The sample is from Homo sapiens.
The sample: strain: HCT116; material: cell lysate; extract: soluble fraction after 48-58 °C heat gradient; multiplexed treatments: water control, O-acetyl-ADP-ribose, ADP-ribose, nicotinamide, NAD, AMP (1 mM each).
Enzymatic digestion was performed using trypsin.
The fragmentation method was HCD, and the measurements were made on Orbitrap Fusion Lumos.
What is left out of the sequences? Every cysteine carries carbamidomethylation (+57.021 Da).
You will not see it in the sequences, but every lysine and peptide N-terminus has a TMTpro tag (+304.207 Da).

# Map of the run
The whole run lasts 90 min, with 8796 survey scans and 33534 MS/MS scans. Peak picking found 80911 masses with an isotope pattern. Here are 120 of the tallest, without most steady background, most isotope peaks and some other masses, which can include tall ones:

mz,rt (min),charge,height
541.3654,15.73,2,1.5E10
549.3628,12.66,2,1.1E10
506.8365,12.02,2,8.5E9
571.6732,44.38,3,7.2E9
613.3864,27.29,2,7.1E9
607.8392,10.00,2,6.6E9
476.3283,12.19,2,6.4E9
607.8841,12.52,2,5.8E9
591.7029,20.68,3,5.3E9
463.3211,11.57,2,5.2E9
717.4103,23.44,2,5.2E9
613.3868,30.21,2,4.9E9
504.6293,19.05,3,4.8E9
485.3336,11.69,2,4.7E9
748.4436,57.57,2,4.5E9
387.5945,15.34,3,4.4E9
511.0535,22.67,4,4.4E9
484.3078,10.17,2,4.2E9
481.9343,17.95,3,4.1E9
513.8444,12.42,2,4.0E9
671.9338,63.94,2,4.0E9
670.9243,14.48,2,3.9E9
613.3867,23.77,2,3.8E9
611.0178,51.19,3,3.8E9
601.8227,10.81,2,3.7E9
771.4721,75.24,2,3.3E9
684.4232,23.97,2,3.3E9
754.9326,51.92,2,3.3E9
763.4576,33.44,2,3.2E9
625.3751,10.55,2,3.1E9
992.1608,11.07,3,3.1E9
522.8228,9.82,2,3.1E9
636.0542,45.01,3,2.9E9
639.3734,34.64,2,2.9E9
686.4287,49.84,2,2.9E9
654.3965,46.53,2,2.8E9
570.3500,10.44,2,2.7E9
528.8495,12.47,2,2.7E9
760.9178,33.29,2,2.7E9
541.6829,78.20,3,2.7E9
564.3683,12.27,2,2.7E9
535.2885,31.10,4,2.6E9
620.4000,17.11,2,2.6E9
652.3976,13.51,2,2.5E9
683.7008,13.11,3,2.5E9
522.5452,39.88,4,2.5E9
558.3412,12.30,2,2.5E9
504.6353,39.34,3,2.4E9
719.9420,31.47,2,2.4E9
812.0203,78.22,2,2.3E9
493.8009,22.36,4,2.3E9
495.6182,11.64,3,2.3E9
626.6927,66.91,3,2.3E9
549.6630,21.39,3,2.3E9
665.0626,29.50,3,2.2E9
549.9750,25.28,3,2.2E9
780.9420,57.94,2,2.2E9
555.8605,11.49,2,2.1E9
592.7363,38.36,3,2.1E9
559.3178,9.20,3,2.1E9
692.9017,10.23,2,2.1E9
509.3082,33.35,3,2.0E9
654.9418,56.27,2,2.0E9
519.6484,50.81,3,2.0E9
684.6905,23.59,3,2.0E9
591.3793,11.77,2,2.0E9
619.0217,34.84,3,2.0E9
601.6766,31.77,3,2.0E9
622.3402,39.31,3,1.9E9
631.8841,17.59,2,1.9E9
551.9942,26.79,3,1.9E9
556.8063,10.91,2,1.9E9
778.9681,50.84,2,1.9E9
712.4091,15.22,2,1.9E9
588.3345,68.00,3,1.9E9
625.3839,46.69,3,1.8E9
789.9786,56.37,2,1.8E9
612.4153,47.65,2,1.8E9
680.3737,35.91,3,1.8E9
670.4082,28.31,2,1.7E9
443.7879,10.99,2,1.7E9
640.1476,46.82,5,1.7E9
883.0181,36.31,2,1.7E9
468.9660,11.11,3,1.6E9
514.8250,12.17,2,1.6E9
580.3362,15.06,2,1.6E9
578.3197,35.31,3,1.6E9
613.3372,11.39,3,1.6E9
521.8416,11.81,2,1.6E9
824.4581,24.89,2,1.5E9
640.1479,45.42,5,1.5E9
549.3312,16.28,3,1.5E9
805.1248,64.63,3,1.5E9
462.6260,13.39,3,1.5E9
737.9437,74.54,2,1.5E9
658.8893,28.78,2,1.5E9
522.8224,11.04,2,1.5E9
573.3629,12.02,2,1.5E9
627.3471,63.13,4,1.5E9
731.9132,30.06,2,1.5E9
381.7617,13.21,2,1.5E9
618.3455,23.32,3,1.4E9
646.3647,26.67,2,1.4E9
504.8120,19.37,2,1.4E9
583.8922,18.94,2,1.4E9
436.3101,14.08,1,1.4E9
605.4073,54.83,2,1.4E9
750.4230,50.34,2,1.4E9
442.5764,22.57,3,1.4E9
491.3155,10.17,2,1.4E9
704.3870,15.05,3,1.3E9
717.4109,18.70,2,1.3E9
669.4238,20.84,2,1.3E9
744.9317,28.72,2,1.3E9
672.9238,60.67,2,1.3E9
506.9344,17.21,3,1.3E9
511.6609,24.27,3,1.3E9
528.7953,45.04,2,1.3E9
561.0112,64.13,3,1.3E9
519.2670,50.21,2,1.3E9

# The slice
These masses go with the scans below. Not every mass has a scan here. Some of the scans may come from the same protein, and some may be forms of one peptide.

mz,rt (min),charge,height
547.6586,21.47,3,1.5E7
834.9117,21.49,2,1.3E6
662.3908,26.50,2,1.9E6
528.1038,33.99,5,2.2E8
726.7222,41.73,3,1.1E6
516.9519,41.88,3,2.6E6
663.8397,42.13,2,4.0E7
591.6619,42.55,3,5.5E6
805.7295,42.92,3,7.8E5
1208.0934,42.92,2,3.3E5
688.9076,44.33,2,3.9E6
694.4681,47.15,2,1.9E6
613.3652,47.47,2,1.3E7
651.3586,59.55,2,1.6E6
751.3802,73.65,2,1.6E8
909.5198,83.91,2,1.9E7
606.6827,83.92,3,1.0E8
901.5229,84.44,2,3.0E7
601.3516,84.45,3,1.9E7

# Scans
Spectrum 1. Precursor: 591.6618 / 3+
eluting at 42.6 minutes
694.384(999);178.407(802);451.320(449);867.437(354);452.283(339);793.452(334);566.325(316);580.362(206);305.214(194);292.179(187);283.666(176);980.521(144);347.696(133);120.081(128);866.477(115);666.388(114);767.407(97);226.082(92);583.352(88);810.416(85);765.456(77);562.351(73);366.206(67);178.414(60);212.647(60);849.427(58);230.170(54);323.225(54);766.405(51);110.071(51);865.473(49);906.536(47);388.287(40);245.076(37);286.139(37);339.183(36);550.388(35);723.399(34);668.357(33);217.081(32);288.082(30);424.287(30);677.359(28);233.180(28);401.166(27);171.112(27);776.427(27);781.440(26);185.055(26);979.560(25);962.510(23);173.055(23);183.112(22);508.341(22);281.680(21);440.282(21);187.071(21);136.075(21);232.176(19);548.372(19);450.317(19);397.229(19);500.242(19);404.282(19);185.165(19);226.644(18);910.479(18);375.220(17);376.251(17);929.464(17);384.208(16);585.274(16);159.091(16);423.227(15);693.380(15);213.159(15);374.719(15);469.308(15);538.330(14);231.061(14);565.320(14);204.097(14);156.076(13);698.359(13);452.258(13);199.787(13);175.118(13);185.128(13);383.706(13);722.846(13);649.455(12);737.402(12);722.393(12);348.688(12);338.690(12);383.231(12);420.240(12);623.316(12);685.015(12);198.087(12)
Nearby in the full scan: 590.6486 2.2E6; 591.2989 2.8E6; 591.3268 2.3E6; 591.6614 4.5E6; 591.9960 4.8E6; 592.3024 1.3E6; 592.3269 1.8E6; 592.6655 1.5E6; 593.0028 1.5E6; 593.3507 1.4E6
Putative peptide: FNQVLGDDEK
ID confidence: 99%
Runners-up: none found
Source protein: Sister chromatid cohesion protein PDS5 homolog A (PDS5A, Q29RF7)
Peak labels:
- 694.384: b3
- 451.320: y1
- 867.437: y5
- 452.283: b1
- 793.452: b4
- 566.325: b2
- 580.362: y2
- 305.214: cleaved tag
- 980.521: y6
- 120.081: immonium F
- 666.388: a3
- 810.416: y4
- 765.456: a4
- 562.351: y2-H2O
- 849.427: y5-H2O
- 906.536: b5
- 245.076: int(DE)
- 286.139: int(LGD)
- 217.081: int(DE-CO)
- 288.082: int(GDD)
- 424.287: a1
- 677.359: b3-NH3
- 401.166: int(LGDD)
- 171.112: int(LG)
- 776.427: b4-NH3
- 962.510: y6-H2O
- 173.055: int(GD)
- 281.680: y2-H2O++
- 185.165: int(VL-CO)
- 213.159: int(VL)
- 538.330: a2
- 231.061: int(DD)

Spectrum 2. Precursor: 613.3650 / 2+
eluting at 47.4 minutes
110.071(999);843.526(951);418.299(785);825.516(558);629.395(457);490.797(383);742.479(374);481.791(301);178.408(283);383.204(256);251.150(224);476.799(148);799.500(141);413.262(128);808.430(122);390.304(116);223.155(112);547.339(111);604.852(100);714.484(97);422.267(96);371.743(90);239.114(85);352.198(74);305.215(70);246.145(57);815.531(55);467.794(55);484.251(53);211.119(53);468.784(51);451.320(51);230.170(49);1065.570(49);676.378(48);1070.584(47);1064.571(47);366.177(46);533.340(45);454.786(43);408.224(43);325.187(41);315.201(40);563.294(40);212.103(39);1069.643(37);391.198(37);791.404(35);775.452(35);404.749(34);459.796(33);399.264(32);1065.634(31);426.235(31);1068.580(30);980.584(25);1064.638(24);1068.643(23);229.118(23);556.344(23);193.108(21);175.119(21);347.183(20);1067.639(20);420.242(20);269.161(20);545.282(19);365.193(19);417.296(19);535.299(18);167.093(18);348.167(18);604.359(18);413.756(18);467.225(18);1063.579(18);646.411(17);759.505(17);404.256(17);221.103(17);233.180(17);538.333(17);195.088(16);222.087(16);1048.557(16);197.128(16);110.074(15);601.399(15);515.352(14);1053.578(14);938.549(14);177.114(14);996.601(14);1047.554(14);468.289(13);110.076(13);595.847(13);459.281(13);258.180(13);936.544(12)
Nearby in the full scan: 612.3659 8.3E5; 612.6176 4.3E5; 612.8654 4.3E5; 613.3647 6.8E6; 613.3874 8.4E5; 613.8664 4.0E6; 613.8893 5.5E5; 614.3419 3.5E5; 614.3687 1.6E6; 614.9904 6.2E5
Putative peptide: LPNLTHLN
ID confidence: 99%
Runners-up: none found
Source protein: Acidic leucine-rich nuclear phosphoprotein 32 family member B (ANP32B, Q92688)
Peak labels:
- 110.071: immonium H
- 843.526: b5
- 418.299: b1
- 825.516: b5-H2O
- 629.395: b3
- 490.797: b6++
- 742.479: b4
- 481.791: b6-H2O++
- 383.204: y3
- 251.150: int(HL)
- 808.430: y7
- 390.304: a1
- 223.155: int(HL-CO)
- 547.339: b7++
- 604.852: precursor-NH3++
- 714.484: a4
- 239.114: int(TH)
- 352.198: int(LTH)
- 305.215: cleaved tag
- 246.145: y2
- 815.531: a5
- 484.251: y4
- 211.119: int(TH-CO)
- 676.378: int(PNLTHL)
- 366.177: y3-NH3
- 325.187: int(PNL)
- 563.294: int(PNLTH)
- 212.103: int(PN)
- 791.404: y7-NH3
- 426.235: int(PNLT)
- 980.584: b6
- 229.118: y2-NH3
- 365.193: y3-H2O
- 604.359: precursor-H2O++
- 467.225: y4-NH3
- 221.103: int(TH-H2O)
- 538.333: b7-H2O++
- 601.399: a3
- 515.352: b2

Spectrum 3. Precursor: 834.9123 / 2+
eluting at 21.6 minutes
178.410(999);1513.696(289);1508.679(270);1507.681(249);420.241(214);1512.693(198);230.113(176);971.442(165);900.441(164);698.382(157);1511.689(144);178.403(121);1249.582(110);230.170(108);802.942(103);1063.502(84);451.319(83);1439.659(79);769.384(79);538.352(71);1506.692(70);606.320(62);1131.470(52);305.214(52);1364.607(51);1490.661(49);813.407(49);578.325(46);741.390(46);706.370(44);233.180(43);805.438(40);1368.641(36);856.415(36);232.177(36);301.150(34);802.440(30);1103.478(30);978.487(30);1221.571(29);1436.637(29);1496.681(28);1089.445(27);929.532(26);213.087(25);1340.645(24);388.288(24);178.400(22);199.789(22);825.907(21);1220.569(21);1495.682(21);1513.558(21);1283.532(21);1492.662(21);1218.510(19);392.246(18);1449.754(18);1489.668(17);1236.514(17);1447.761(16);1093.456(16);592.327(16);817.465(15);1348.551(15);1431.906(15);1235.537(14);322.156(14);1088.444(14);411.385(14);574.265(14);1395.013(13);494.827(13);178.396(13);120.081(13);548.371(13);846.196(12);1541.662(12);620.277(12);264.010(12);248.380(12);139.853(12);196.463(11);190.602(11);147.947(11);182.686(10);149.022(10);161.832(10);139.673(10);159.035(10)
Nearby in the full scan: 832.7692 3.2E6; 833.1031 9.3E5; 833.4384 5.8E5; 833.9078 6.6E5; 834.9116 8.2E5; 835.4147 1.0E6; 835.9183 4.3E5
Putative peptide: DWYSDCSK
ID confidence: 99%
Runners-up: none found
Source protein: Protein Mdm4 (MDM4, O15151)
Peak labels:
- 420.241: b1
- 971.442: b5
- 900.441: y5
- 698.382: y3
- 1249.582: y7
- 1063.502: y6
- 451.319: y1
- 769.384: b3
- 538.352: y2
- 606.320: b2
- 1131.470: b6
- 305.214: cleaved tag
- 813.407: y4
- 578.325: a2
- 741.390: a3
- 856.415: b4
- 1103.478: a6
- 825.907: precursor-H2O++
- 1218.510: b7
- 392.246: a1

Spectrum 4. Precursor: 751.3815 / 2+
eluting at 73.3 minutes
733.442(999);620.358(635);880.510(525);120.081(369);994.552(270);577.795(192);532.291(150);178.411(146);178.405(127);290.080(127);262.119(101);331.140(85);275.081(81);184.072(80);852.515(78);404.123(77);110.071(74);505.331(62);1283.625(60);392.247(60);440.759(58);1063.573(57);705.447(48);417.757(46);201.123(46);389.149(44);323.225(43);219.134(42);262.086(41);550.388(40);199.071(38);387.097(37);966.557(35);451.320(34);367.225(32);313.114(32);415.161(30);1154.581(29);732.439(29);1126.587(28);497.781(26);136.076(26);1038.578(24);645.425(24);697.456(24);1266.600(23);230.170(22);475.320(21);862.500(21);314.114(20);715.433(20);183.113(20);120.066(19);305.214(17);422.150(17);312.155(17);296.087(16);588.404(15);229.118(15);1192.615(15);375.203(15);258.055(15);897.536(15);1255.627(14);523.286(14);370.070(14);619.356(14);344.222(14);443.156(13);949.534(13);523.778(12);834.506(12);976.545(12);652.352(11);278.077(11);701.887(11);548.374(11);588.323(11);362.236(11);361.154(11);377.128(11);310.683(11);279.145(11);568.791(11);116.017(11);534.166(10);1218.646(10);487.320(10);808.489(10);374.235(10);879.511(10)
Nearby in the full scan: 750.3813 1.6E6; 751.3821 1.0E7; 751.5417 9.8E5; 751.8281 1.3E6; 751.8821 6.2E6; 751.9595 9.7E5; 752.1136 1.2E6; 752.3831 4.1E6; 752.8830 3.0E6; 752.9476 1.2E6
Putative peptide: SLDLFNCEVT
ID confidence: 99%
Runners-up: none found
Source protein: Acidic leucine-rich nuclear phosphoprotein 32 family member B (ANP32B, Q92688) (or a close relative)
Peak labels:
- 733.442: b4
- 620.358: b3
- 880.510: b5
- 120.081: immonium F
- 994.552: b6
- 290.080: int(CE)
- 262.119: int(FN)
- 275.081: int(NC)
- 852.515: a5
- 404.123: int(NCE)
- 505.331: b2
- 1283.625: b8
- 392.247: b1
- 705.447: a4
- 201.123: y2-H2O
- 389.149: int(CEV)
- 219.134: y2
- 262.086: int(CE-CO)
- 966.557: a6
- 1154.581: b7
- 1126.587: a7
- 1266.600: b8-NH3
- 862.500: b5-H2O
- 715.433: b4-H2O
- 120.066: y1
- 305.214: cleaved tag
- 422.150: int(FNC)
- 229.118: int(LD)
- 375.203: int(LFN)
- 1255.627: a8
- 976.545: b6-H2O
- 487.320: b2-H2O

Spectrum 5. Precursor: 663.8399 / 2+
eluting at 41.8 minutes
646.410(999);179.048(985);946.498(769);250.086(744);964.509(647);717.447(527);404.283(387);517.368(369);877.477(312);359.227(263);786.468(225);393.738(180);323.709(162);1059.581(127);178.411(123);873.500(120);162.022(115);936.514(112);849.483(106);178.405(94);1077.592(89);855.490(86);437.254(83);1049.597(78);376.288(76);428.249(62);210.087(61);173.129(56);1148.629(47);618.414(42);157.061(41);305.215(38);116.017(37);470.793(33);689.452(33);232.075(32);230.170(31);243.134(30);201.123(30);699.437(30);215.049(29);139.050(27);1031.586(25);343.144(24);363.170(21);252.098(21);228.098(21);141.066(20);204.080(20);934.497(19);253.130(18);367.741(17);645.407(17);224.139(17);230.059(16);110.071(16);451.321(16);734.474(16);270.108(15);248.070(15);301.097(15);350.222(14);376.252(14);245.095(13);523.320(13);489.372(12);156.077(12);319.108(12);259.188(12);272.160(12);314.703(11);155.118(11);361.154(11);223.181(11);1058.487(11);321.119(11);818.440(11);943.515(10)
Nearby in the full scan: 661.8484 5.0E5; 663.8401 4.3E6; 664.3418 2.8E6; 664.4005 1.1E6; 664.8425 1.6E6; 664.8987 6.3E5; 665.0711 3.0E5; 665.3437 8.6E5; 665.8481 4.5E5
Putative peptide: VLEACSIAC
ID confidence: 99%
Runners-up: none found
Source protein: Serine hydroxymethyltransferase, cytosolic (SHMT1, P34896)
Peak labels:
- 646.410: b3
- 179.048: y1
- 946.498: b6-H2O
- 250.086: y2
- 964.509: b6
- 717.447: b4
- 404.283: b1
- 517.368: b2
- 877.477: b5
- 1059.581: b7-H2O
- 936.514: a6
- 849.483: a5
- 1077.592: b7
- 1049.597: a7
- 376.288: a1
- 173.129: int(SI-CO)
- 1148.629: b8
- 618.414: a3
- 305.215: cleaved tag
- 689.452: a4
- 232.075: y2-H2O
- 243.134: int(LE)
- 201.123: int(SI)
- 699.437: b4-H2O
- 343.144: int(CSI-H2O)
- 363.170: y3
- 230.059: int(CS-H2O)
- 248.070: int(CS)
- 301.097: int(ACS-H2O)
- 489.372: a2
- 319.108: int(ACS)
- 272.160: int(SIA)
- 361.154: int(CSI)

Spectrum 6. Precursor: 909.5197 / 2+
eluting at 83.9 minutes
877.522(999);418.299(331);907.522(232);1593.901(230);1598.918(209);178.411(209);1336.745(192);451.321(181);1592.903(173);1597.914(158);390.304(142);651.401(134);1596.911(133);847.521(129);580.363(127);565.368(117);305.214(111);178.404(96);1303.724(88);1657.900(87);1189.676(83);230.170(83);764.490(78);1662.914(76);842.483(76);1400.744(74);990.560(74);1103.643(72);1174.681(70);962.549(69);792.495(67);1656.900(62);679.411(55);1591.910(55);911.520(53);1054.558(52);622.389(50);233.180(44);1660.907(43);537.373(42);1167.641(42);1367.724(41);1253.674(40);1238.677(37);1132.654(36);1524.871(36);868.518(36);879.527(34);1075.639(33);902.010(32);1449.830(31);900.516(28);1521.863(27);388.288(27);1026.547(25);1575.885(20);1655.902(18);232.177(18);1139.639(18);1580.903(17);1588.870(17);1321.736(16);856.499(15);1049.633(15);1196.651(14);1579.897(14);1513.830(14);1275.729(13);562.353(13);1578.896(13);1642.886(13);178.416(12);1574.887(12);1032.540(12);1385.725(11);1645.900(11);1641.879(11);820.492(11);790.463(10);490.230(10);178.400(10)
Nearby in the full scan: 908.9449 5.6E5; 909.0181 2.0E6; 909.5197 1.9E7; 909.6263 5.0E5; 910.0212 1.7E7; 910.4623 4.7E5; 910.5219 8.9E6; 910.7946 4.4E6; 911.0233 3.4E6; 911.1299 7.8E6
Putative peptide: IFGGLDM(+15.99)LAEK
ID confidence: 99%
Runners-up: none found
Source protein: Acidic leucine-rich nuclear phosphoprotein 32 family member B (ANP32B, Q92688)
Peak labels:
- 877.522: precursor-CH4SO++
- 418.299: b1
- 907.522: b6
- 1336.745: y10-CH4SO
- 451.321: y1
- 390.304: a1
- 651.401: y3
- 847.521: y5-CH4SO
- 580.363: y2
- 565.368: b2
- 305.214: cleaved tag
- 1303.724: b10-CH4SO
- 1189.676: y9-CH4SO
- 764.490: y4
- 1400.744: y10
- 990.560: b7-CH4SO
- 1103.643: b8-CH4SO
- 1174.681: b9-CH4SO
- 962.549: y6-CH4SO
- 792.495: b5
- 679.411: b4
- 911.520: y5
- 1054.558: b7
- 622.389: b3
- 537.373: a2
- 1167.641: b8
- 1367.724: b10
- 1253.674: y9
- 1238.677: b9
- 1132.654: y8-CH4SO
- 879.527: a6
- 1075.639: y7-CH4SO
- 900.516: precursor-H2O++
- 1026.547: y6
- 1139.639: y7
- 1196.651: y8
- 562.353: y2-H2O

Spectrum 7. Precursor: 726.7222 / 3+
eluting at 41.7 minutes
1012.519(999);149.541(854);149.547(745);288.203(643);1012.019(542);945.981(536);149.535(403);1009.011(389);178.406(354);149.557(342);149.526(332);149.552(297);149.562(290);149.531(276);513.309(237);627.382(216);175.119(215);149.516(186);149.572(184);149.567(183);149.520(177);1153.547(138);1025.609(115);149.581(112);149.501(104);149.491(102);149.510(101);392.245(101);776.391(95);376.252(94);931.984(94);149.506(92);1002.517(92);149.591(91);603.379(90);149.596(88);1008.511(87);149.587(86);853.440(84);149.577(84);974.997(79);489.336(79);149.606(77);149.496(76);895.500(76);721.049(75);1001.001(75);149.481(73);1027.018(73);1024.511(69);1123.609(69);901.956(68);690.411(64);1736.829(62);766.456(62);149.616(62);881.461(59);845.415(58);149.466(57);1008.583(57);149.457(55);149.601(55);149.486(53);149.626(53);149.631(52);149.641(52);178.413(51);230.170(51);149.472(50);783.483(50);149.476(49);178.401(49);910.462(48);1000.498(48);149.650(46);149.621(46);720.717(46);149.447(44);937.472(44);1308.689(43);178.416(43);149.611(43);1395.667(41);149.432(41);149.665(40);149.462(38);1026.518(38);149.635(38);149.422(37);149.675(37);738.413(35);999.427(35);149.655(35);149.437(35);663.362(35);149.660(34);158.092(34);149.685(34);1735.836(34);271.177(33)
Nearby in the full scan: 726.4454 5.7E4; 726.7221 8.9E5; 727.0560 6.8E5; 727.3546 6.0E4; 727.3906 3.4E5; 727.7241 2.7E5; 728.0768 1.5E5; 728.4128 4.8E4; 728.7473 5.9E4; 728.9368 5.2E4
Putative peptide: ALNSM(+31.99)GQDLERPLELR
ID confidence: 90%
Runners-up: none found
Source protein: Desmoglein-1 (DSG1, Q02413), a common contaminant
Peak labels:
- 288.203: y2
- 945.981: b14++
- 513.309: y8++
- 627.382: y5
- 175.119: y1
- 1153.547: b8
- 1025.609: y8
- 392.245: y6++
- 776.391: b11++
- 376.252: b1
- 1002.517: b15++
- 603.379: b3
- 853.440: b5
- 489.336: b2
- 895.500: y7-NH3
- 721.049: precursor-NH3+++
- 1123.609: y9-NH3
- 901.956: y15++
- 690.411: b4
- 766.456: y6-NH3
- 881.461: b13++
- 845.415: y14++
- 1008.583: y8-NH3
- 783.483: y6
- 910.462: b6
- 720.717: precursor-H2O+++
- 937.472: b14-NH3++
- 1308.689: y11-NH3
- 1395.667: b10
- 663.362: y11++
- 158.092: y1-NH3
- 271.177: y2-NH3

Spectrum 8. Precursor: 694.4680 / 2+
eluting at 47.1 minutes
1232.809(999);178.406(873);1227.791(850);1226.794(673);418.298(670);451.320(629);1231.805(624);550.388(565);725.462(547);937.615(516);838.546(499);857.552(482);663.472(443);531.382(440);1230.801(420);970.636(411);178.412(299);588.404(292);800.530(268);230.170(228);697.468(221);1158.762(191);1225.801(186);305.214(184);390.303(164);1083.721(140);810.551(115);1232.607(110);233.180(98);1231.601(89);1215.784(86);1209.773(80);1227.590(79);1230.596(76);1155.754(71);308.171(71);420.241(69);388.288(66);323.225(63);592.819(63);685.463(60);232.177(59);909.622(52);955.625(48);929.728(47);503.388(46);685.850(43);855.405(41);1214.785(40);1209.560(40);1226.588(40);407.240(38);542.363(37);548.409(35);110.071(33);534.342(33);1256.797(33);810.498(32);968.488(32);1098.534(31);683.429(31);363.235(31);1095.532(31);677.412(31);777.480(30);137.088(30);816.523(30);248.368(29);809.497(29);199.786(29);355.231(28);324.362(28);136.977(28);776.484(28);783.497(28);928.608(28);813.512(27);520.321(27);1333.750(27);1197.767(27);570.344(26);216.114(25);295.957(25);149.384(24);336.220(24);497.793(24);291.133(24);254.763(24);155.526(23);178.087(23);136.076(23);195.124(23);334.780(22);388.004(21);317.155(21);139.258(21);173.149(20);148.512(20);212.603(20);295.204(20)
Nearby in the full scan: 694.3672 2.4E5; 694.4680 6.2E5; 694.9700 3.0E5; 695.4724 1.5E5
Putative peptide: LLGHLVK
ID confidence: 99%
Runners-up: none found
Source protein: Aspartate--tRNA ligase, cytoplasmic (DARS1, P14868)
Peak labels:
- 418.298: b1
- 451.320: y1
- 550.388: y2
- 725.462: b4
- 937.615: b6
- 838.546: b5
- 857.552: y5
- 663.472: y3
- 531.382: b2
- 970.636: y6
- 588.404: b3
- 800.530: y4
- 697.468: a4
- 305.214: cleaved tag
- 390.303: a1
- 810.551: a5
- 308.171: int(LGH)
- 685.463: precursor-H2O++
- 909.622: a6
- 503.388: a2
- 407.240: int(GHLV)
- 110.071: immonium H
- 363.235: b4++
- 783.497: y4-NH3

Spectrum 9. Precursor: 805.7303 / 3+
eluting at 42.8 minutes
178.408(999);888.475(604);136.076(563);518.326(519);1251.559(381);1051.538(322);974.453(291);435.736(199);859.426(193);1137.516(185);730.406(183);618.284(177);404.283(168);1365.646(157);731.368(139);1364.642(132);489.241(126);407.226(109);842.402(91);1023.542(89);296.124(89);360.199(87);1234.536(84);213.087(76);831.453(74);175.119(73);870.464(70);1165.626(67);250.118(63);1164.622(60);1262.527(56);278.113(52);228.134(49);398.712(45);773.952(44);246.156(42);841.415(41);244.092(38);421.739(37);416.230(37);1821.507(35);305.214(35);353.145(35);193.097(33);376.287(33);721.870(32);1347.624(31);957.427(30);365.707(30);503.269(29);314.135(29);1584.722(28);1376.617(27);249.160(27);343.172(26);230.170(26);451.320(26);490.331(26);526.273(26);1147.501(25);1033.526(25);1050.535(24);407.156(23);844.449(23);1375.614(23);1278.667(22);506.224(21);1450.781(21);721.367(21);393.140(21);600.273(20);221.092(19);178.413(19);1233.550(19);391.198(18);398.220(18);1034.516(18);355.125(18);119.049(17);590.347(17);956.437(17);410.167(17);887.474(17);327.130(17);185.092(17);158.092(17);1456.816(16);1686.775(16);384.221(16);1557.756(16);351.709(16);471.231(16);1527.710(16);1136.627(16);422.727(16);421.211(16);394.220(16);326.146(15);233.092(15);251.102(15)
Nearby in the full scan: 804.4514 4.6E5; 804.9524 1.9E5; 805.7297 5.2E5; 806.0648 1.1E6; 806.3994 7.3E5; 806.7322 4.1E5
Putative peptide: VNPDTGYINYDQLEENAR
ID confidence: 99%
Runners-up: none found
Source protein: Serine hydroxymethyltransferase, cytosolic (SHMT1, P34896)
Peak labels:
- 888.475: b6
- 136.076: immonium Y
- 518.326: b2
- 1251.559: y10
- 1051.538: b7
- 974.453: y8
- 859.426: y7
- 1137.516: y9
- 730.406: b4
- 618.284: y5
- 404.283: b1
- 1365.646: y11 isotope
- 731.368: y6
- 1364.642: y11
- 489.241: y4
- 842.402: y7-NH3
- 1023.542: a7
- 296.124: int(PDT-H2O)
- 360.199: y3
- 1234.536: y10-NH3
- 213.087: int(PD)
- 831.453: b5
- 175.119: y1
- 870.464: b6-H2O
- 1165.626: b8 isotope
- 250.118: int(NY-CO)
- 1164.622: b8
- 278.113: int(NY)
- 228.134: int(IN)
- 246.156: y2
- 841.415: y7-H2O
- 244.092: int(DQ)
- 305.214: cleaved tag
- 193.097: int(GY-CO)
- 376.287: a1
- 1347.624: y11-NH3
- 957.427: y8-NH3
- 314.135: int(PDT)
- 1584.722: y13
- 343.172: y3-NH3
- 490.331: a2
- 1033.526: b7-H2O
- 407.156: int(YDQ)
- 1278.667: b9
- 506.224: int(INYD)
- 393.140: int(NYD)
- 600.273: y5-H2O
- 221.092: int(GY)
- 1233.550: y10-H2O
- 391.198: int(YIN)
- 1034.516: b7-NH3
- 956.437: y8-H2O
- 327.130: int(NPD)
- 185.092: int(PD-CO)
- 158.092: y1-NH3
- 471.231: y4-H2O
- 1527.710: y12
- 1136.627: a8
- 421.211: y7-H2O++

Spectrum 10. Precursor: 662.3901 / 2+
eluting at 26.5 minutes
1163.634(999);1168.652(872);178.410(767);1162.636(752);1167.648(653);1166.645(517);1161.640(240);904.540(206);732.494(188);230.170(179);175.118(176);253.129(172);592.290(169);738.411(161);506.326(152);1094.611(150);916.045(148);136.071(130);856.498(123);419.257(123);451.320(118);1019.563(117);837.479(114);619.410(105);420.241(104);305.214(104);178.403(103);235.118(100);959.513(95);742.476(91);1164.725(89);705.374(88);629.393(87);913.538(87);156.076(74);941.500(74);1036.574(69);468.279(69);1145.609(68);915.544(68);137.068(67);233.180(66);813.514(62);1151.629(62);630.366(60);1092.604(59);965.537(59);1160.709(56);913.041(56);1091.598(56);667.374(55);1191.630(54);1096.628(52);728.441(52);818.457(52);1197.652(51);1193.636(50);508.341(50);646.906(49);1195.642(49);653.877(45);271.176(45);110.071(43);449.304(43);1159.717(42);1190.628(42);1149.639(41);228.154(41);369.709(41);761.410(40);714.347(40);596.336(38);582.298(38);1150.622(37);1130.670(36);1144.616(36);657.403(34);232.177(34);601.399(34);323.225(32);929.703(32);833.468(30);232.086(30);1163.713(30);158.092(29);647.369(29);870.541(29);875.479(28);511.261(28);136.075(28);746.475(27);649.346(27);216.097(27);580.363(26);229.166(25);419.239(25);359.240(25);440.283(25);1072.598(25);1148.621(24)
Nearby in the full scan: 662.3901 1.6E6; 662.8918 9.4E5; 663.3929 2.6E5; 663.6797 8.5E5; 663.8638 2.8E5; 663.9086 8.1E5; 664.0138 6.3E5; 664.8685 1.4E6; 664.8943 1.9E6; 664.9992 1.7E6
Putative peptide: YQAAVQALR
ID confidence: 90%
Runners-up: none found
Source protein: Serine hydroxymethyltransferase, cytosolic (SHMT1, P34896)
Peak labels:
- 175.118: y1
- 738.411: b4
- 856.498: y8
- 837.479: b5
- 420.241: y8-NH3++
- 305.214: cleaved tag
- 1036.574: b7
- 468.279: b1
- 965.537: b6
- 667.374: b3
- 728.441: y7
- 653.877: precursor-NH3++
- 271.176: y2-NH3
- 596.336: b2
- 657.403: y6
- 158.092: y1-NH3
- 136.075: immonium Y
- 359.240: y3
- 440.283: a1

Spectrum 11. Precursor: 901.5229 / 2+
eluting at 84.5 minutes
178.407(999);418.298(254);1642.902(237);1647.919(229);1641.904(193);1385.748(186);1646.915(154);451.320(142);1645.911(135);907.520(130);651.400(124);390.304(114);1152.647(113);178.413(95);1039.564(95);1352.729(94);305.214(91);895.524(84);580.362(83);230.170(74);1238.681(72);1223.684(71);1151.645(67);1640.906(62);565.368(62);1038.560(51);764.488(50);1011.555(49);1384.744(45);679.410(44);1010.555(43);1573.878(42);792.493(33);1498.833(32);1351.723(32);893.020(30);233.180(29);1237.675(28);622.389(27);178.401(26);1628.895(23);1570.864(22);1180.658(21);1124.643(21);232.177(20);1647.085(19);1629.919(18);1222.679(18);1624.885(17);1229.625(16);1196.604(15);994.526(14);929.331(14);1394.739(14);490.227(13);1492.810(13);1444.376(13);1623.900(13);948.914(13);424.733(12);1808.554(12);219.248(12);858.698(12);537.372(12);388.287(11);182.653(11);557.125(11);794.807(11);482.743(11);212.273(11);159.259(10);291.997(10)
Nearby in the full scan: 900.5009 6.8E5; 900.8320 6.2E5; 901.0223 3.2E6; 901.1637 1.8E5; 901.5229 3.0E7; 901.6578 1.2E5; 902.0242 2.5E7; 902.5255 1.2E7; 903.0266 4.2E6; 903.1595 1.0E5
Compared with scan 6, the neutral mass is about 15.99 Da lighter. The peaks in common include that scan's b3, b4, b5, b6, y1, y2, y3 and y4. Shifted by that mass: that scan's b7 to 1038.560, b8 to 1151.645, b9 to 1222.679, b10 to 1351.723, y5 to 895.524.
Putative peptide: IFGGLDMLAEK
ID confidence: 99%
Runners-up: none found
Source protein: Acidic leucine-rich nuclear phosphoprotein 32 family member B (ANP32B, Q92688)
Peak labels:
- 418.298: b1
- 451.320: y1
- 907.520: b6
- 651.400: y3
- 390.304: a1
- 305.214: cleaved tag
- 895.524: y5
- 580.362: y2
- 1151.645: b8
- 565.368: b2
- 1038.560: b7
- 764.488: y4
- 1011.555: y6 isotope
- 1384.744: y10
- 679.410: b4
- 1010.555: y6
- 792.493: b5
- 1351.723: b10
- 1237.675: y9
- 622.389: b3
- 1180.658: y8
- 1222.679: b9
- 537.372: a2

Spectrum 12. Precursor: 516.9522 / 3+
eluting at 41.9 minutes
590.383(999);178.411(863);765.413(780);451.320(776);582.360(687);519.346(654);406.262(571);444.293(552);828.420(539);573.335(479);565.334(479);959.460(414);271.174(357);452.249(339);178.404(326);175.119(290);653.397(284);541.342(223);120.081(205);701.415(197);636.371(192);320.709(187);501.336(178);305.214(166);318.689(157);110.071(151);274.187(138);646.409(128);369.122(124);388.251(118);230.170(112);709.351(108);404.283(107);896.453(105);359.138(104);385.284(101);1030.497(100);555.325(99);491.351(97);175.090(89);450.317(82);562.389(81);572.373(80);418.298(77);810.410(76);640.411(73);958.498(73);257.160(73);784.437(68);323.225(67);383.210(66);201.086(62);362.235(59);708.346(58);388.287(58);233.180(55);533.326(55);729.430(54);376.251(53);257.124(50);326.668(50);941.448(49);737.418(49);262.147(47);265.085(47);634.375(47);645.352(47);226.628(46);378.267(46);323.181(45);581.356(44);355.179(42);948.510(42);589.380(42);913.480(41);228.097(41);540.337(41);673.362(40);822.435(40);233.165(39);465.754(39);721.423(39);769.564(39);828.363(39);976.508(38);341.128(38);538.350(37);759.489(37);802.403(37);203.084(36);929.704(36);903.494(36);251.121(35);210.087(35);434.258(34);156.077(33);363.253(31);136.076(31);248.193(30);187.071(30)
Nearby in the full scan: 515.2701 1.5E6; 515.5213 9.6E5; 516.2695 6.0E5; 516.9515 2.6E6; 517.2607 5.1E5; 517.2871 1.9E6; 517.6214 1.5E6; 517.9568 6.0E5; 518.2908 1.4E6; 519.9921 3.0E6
Putative peptide: M(+15.99)LAEMAMK
ID confidence: 99%
Runners-up: none found
Source protein: Medium-chain specific acyl-CoA dehydrogenase, mitochondrial (ACADM, P11310)
Peak labels:
- 765.413: b4
- 451.320: y1
- 582.360: y2
- 565.334: b2
- 452.249: b1
- 653.397: y3
- 701.415: b4-CH4SO
- 636.371: b3
- 501.336: b2-CH4SO
- 305.214: cleaved tag
- 318.689: y3-NH3++
- 896.453: b5
- 572.373: b3-CH4SO
- 784.437: y4
- 737.418: a4
- 913.480: y5
- 903.494: b6-CH4SO

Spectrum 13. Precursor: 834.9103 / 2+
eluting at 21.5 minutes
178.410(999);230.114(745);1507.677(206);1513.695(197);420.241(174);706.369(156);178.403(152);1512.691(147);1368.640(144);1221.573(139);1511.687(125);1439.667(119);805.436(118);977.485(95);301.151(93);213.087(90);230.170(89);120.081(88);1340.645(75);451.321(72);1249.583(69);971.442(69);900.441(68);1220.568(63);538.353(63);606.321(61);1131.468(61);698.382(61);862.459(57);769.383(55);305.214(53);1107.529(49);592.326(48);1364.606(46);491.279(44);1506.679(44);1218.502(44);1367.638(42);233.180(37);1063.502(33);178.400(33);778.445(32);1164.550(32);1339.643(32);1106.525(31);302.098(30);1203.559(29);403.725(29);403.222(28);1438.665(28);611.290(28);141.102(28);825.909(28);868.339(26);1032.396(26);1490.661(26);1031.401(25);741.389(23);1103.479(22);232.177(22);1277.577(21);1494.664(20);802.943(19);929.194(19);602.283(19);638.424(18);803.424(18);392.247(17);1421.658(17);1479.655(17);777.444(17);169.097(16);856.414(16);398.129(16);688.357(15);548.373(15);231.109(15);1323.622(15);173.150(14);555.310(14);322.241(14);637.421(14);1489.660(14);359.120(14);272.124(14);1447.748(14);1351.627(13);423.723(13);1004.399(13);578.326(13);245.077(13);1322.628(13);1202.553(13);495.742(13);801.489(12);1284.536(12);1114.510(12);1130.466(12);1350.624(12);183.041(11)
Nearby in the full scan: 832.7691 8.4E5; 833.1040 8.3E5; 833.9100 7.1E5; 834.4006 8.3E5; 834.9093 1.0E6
The same precursor as scan 3 and at about the same time. The peaks in common include scan 3's b6, b7, y1, y2, y3, y5, y6 and y7.
Putative peptide: DWYSDCSK
ID confidence: 90%
Runners-up: none found
Source protein: Protein Mdm4 (MDM4, O15151)
Peak labels:
- 420.241: b1
- 451.321: y1
- 1249.583: y7
- 971.442: b5
- 900.441: y5
- 538.353: y2
- 606.321: b2
- 1131.468: b6
- 698.382: y3
- 769.383: b3
- 305.214: cleaved tag
- 1218.502: b7
- 1063.502: y6
- 825.909: precursor-H2O++
- 741.389: a3
- 1103.479: a6
- 392.247: a1
- 856.414: b4
- 578.326: a2

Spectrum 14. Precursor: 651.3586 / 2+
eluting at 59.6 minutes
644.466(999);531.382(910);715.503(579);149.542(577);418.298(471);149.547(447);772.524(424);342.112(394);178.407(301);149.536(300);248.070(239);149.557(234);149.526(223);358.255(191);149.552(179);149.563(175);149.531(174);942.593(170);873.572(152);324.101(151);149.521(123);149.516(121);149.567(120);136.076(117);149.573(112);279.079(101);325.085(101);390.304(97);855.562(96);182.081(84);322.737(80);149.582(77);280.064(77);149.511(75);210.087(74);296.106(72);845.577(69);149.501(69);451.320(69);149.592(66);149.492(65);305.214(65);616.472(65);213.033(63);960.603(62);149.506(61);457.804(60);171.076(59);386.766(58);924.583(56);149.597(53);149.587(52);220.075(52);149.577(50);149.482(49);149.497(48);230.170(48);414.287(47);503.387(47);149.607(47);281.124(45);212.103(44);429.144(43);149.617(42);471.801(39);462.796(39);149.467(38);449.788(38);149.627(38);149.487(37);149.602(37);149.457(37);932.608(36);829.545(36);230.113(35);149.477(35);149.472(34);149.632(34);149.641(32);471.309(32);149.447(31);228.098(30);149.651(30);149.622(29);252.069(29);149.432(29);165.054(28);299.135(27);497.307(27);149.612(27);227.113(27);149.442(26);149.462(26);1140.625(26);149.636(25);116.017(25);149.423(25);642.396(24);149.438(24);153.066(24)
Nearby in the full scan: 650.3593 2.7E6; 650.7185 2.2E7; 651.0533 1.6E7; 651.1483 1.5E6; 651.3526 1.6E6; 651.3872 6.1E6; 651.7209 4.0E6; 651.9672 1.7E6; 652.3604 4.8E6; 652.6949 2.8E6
Putative peptide: LIIAGTSCY
ID confidence: 99%
Runners-up: none found
Source protein: Serine hydroxymethyltransferase, cytosolic (SHMT1, P34896)
Peak labels:
- 644.466: b3
- 531.382: b2
- 715.503: b4
- 418.298: b1
- 772.524: b5
- 342.112: y2
- 248.070: int(SC)
- 942.593: b7-H2O
- 873.572: b6
- 324.101: y2-H2O
- 136.076: immonium Y
- 390.304: a1
- 855.562: b6-H2O
- 182.081: y1
- 845.577: a6
- 305.214: cleaved tag
- 616.472: a3
- 960.603: b7
- 220.075: int(SC-CO)
- 503.387: a2
- 212.103: int(AGT-H2O)
- 429.144: y3
- 932.608: a7
- 230.113: int(AGT)

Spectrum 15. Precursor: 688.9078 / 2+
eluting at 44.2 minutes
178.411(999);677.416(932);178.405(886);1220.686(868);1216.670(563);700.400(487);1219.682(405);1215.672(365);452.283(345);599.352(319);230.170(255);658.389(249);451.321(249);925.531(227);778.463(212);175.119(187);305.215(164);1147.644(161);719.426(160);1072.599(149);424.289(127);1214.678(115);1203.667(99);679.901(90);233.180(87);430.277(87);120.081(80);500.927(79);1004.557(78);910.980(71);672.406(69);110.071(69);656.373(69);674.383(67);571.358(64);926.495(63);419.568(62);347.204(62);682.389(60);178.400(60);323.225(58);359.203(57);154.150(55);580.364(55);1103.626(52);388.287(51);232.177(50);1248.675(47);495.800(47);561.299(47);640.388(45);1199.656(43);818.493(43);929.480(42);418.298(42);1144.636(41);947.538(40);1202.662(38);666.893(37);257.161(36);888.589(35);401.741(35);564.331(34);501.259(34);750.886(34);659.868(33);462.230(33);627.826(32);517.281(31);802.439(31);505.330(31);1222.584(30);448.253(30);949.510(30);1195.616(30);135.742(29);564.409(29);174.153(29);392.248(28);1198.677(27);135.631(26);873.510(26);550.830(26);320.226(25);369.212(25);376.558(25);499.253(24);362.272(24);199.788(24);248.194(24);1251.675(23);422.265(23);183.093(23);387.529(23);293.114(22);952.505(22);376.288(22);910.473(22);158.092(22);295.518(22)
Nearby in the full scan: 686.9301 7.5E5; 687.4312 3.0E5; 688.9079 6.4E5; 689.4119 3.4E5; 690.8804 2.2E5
Putative peptide: SIVDVEGVVR
ID confidence: 90%
Runners-up: none found
Source protein: Aspartate--tRNA ligase, cytoplasmic (DARS1, P14868)
Peak labels:
- 658.389: y6
- 175.119: y1
- 305.215: cleaved tag
- 719.426: b4
- 679.901: precursor-H2O++
- 430.277: y4
- 1004.557: b7
- 1103.626: b8
- 818.493: b5
- 947.538: b6
- 257.161: y2-NH3
- 505.330: b2
- 392.248: b1
- 158.092: y1-NH3

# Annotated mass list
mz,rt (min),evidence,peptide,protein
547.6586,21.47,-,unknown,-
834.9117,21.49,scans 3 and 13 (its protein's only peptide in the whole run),DWYSDCSK,MDM4 (rests on one peptide)
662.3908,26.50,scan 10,YQAAVQALR,SHMT1
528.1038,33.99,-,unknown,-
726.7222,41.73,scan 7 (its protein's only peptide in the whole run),ALNSM(+31.99)GQDLERPLELR,"DSG1, a contaminant (rests on one peptide)"
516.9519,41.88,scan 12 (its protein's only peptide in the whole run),M(+15.99)LAEMAMK,ACADM (rests on one peptide)
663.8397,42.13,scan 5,VLEACSIAC,SHMT1
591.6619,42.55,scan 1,FNQVLGDDEK,PDS5A
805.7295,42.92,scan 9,VNPDTGYINYDQLEENAR,SHMT1
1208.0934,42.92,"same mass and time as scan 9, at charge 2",VNPDTGYINYDQLEENAR,SHMT1
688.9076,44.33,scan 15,SIVDVEGVVR,DARS1
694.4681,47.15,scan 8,LLGHLVK,DARS1
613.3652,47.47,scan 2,LPNLTHLN,ANP32B
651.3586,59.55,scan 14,LIIAGTSCY,SHMT1
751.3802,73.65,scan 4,SLDLFNCEVT,ANP32B (or a close relative)
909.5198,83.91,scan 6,IFGGLDM(+15.99)LAEK,ANP32B
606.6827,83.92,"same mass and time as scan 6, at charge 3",IFGGLDM(+15.99)LAEK,ANP32B
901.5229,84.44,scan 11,IFGGLDMLAEK,ANP32B
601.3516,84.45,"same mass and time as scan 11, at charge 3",IFGGLDMLAEK,ANP32B

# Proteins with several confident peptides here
- Scans 2, 4, 6 and 11: 3 peptides of Acidic leucine-rich nuclear phosphoprotein 32 family member B (ANP32B, Q92688). These scans cover residues 76-94 and 117-126 of its 251 residues. 1 of the peptides could also come from a close relative.
- Scans 5, 9, 10 and 14: 4 peptides of Serine hydroxymethyltransferase, cytosolic (SHMT1, P34896). These scans cover residues 174-191, 197-205, 376-384 and 457-465 of its 483 residues.
- Scans 8 and 15: 2 peptides of Aspartate--tRNA ligase, cytoplasmic (DARS1, P14868). These scans cover residues 112-121 and 375-381 of its 501 residues.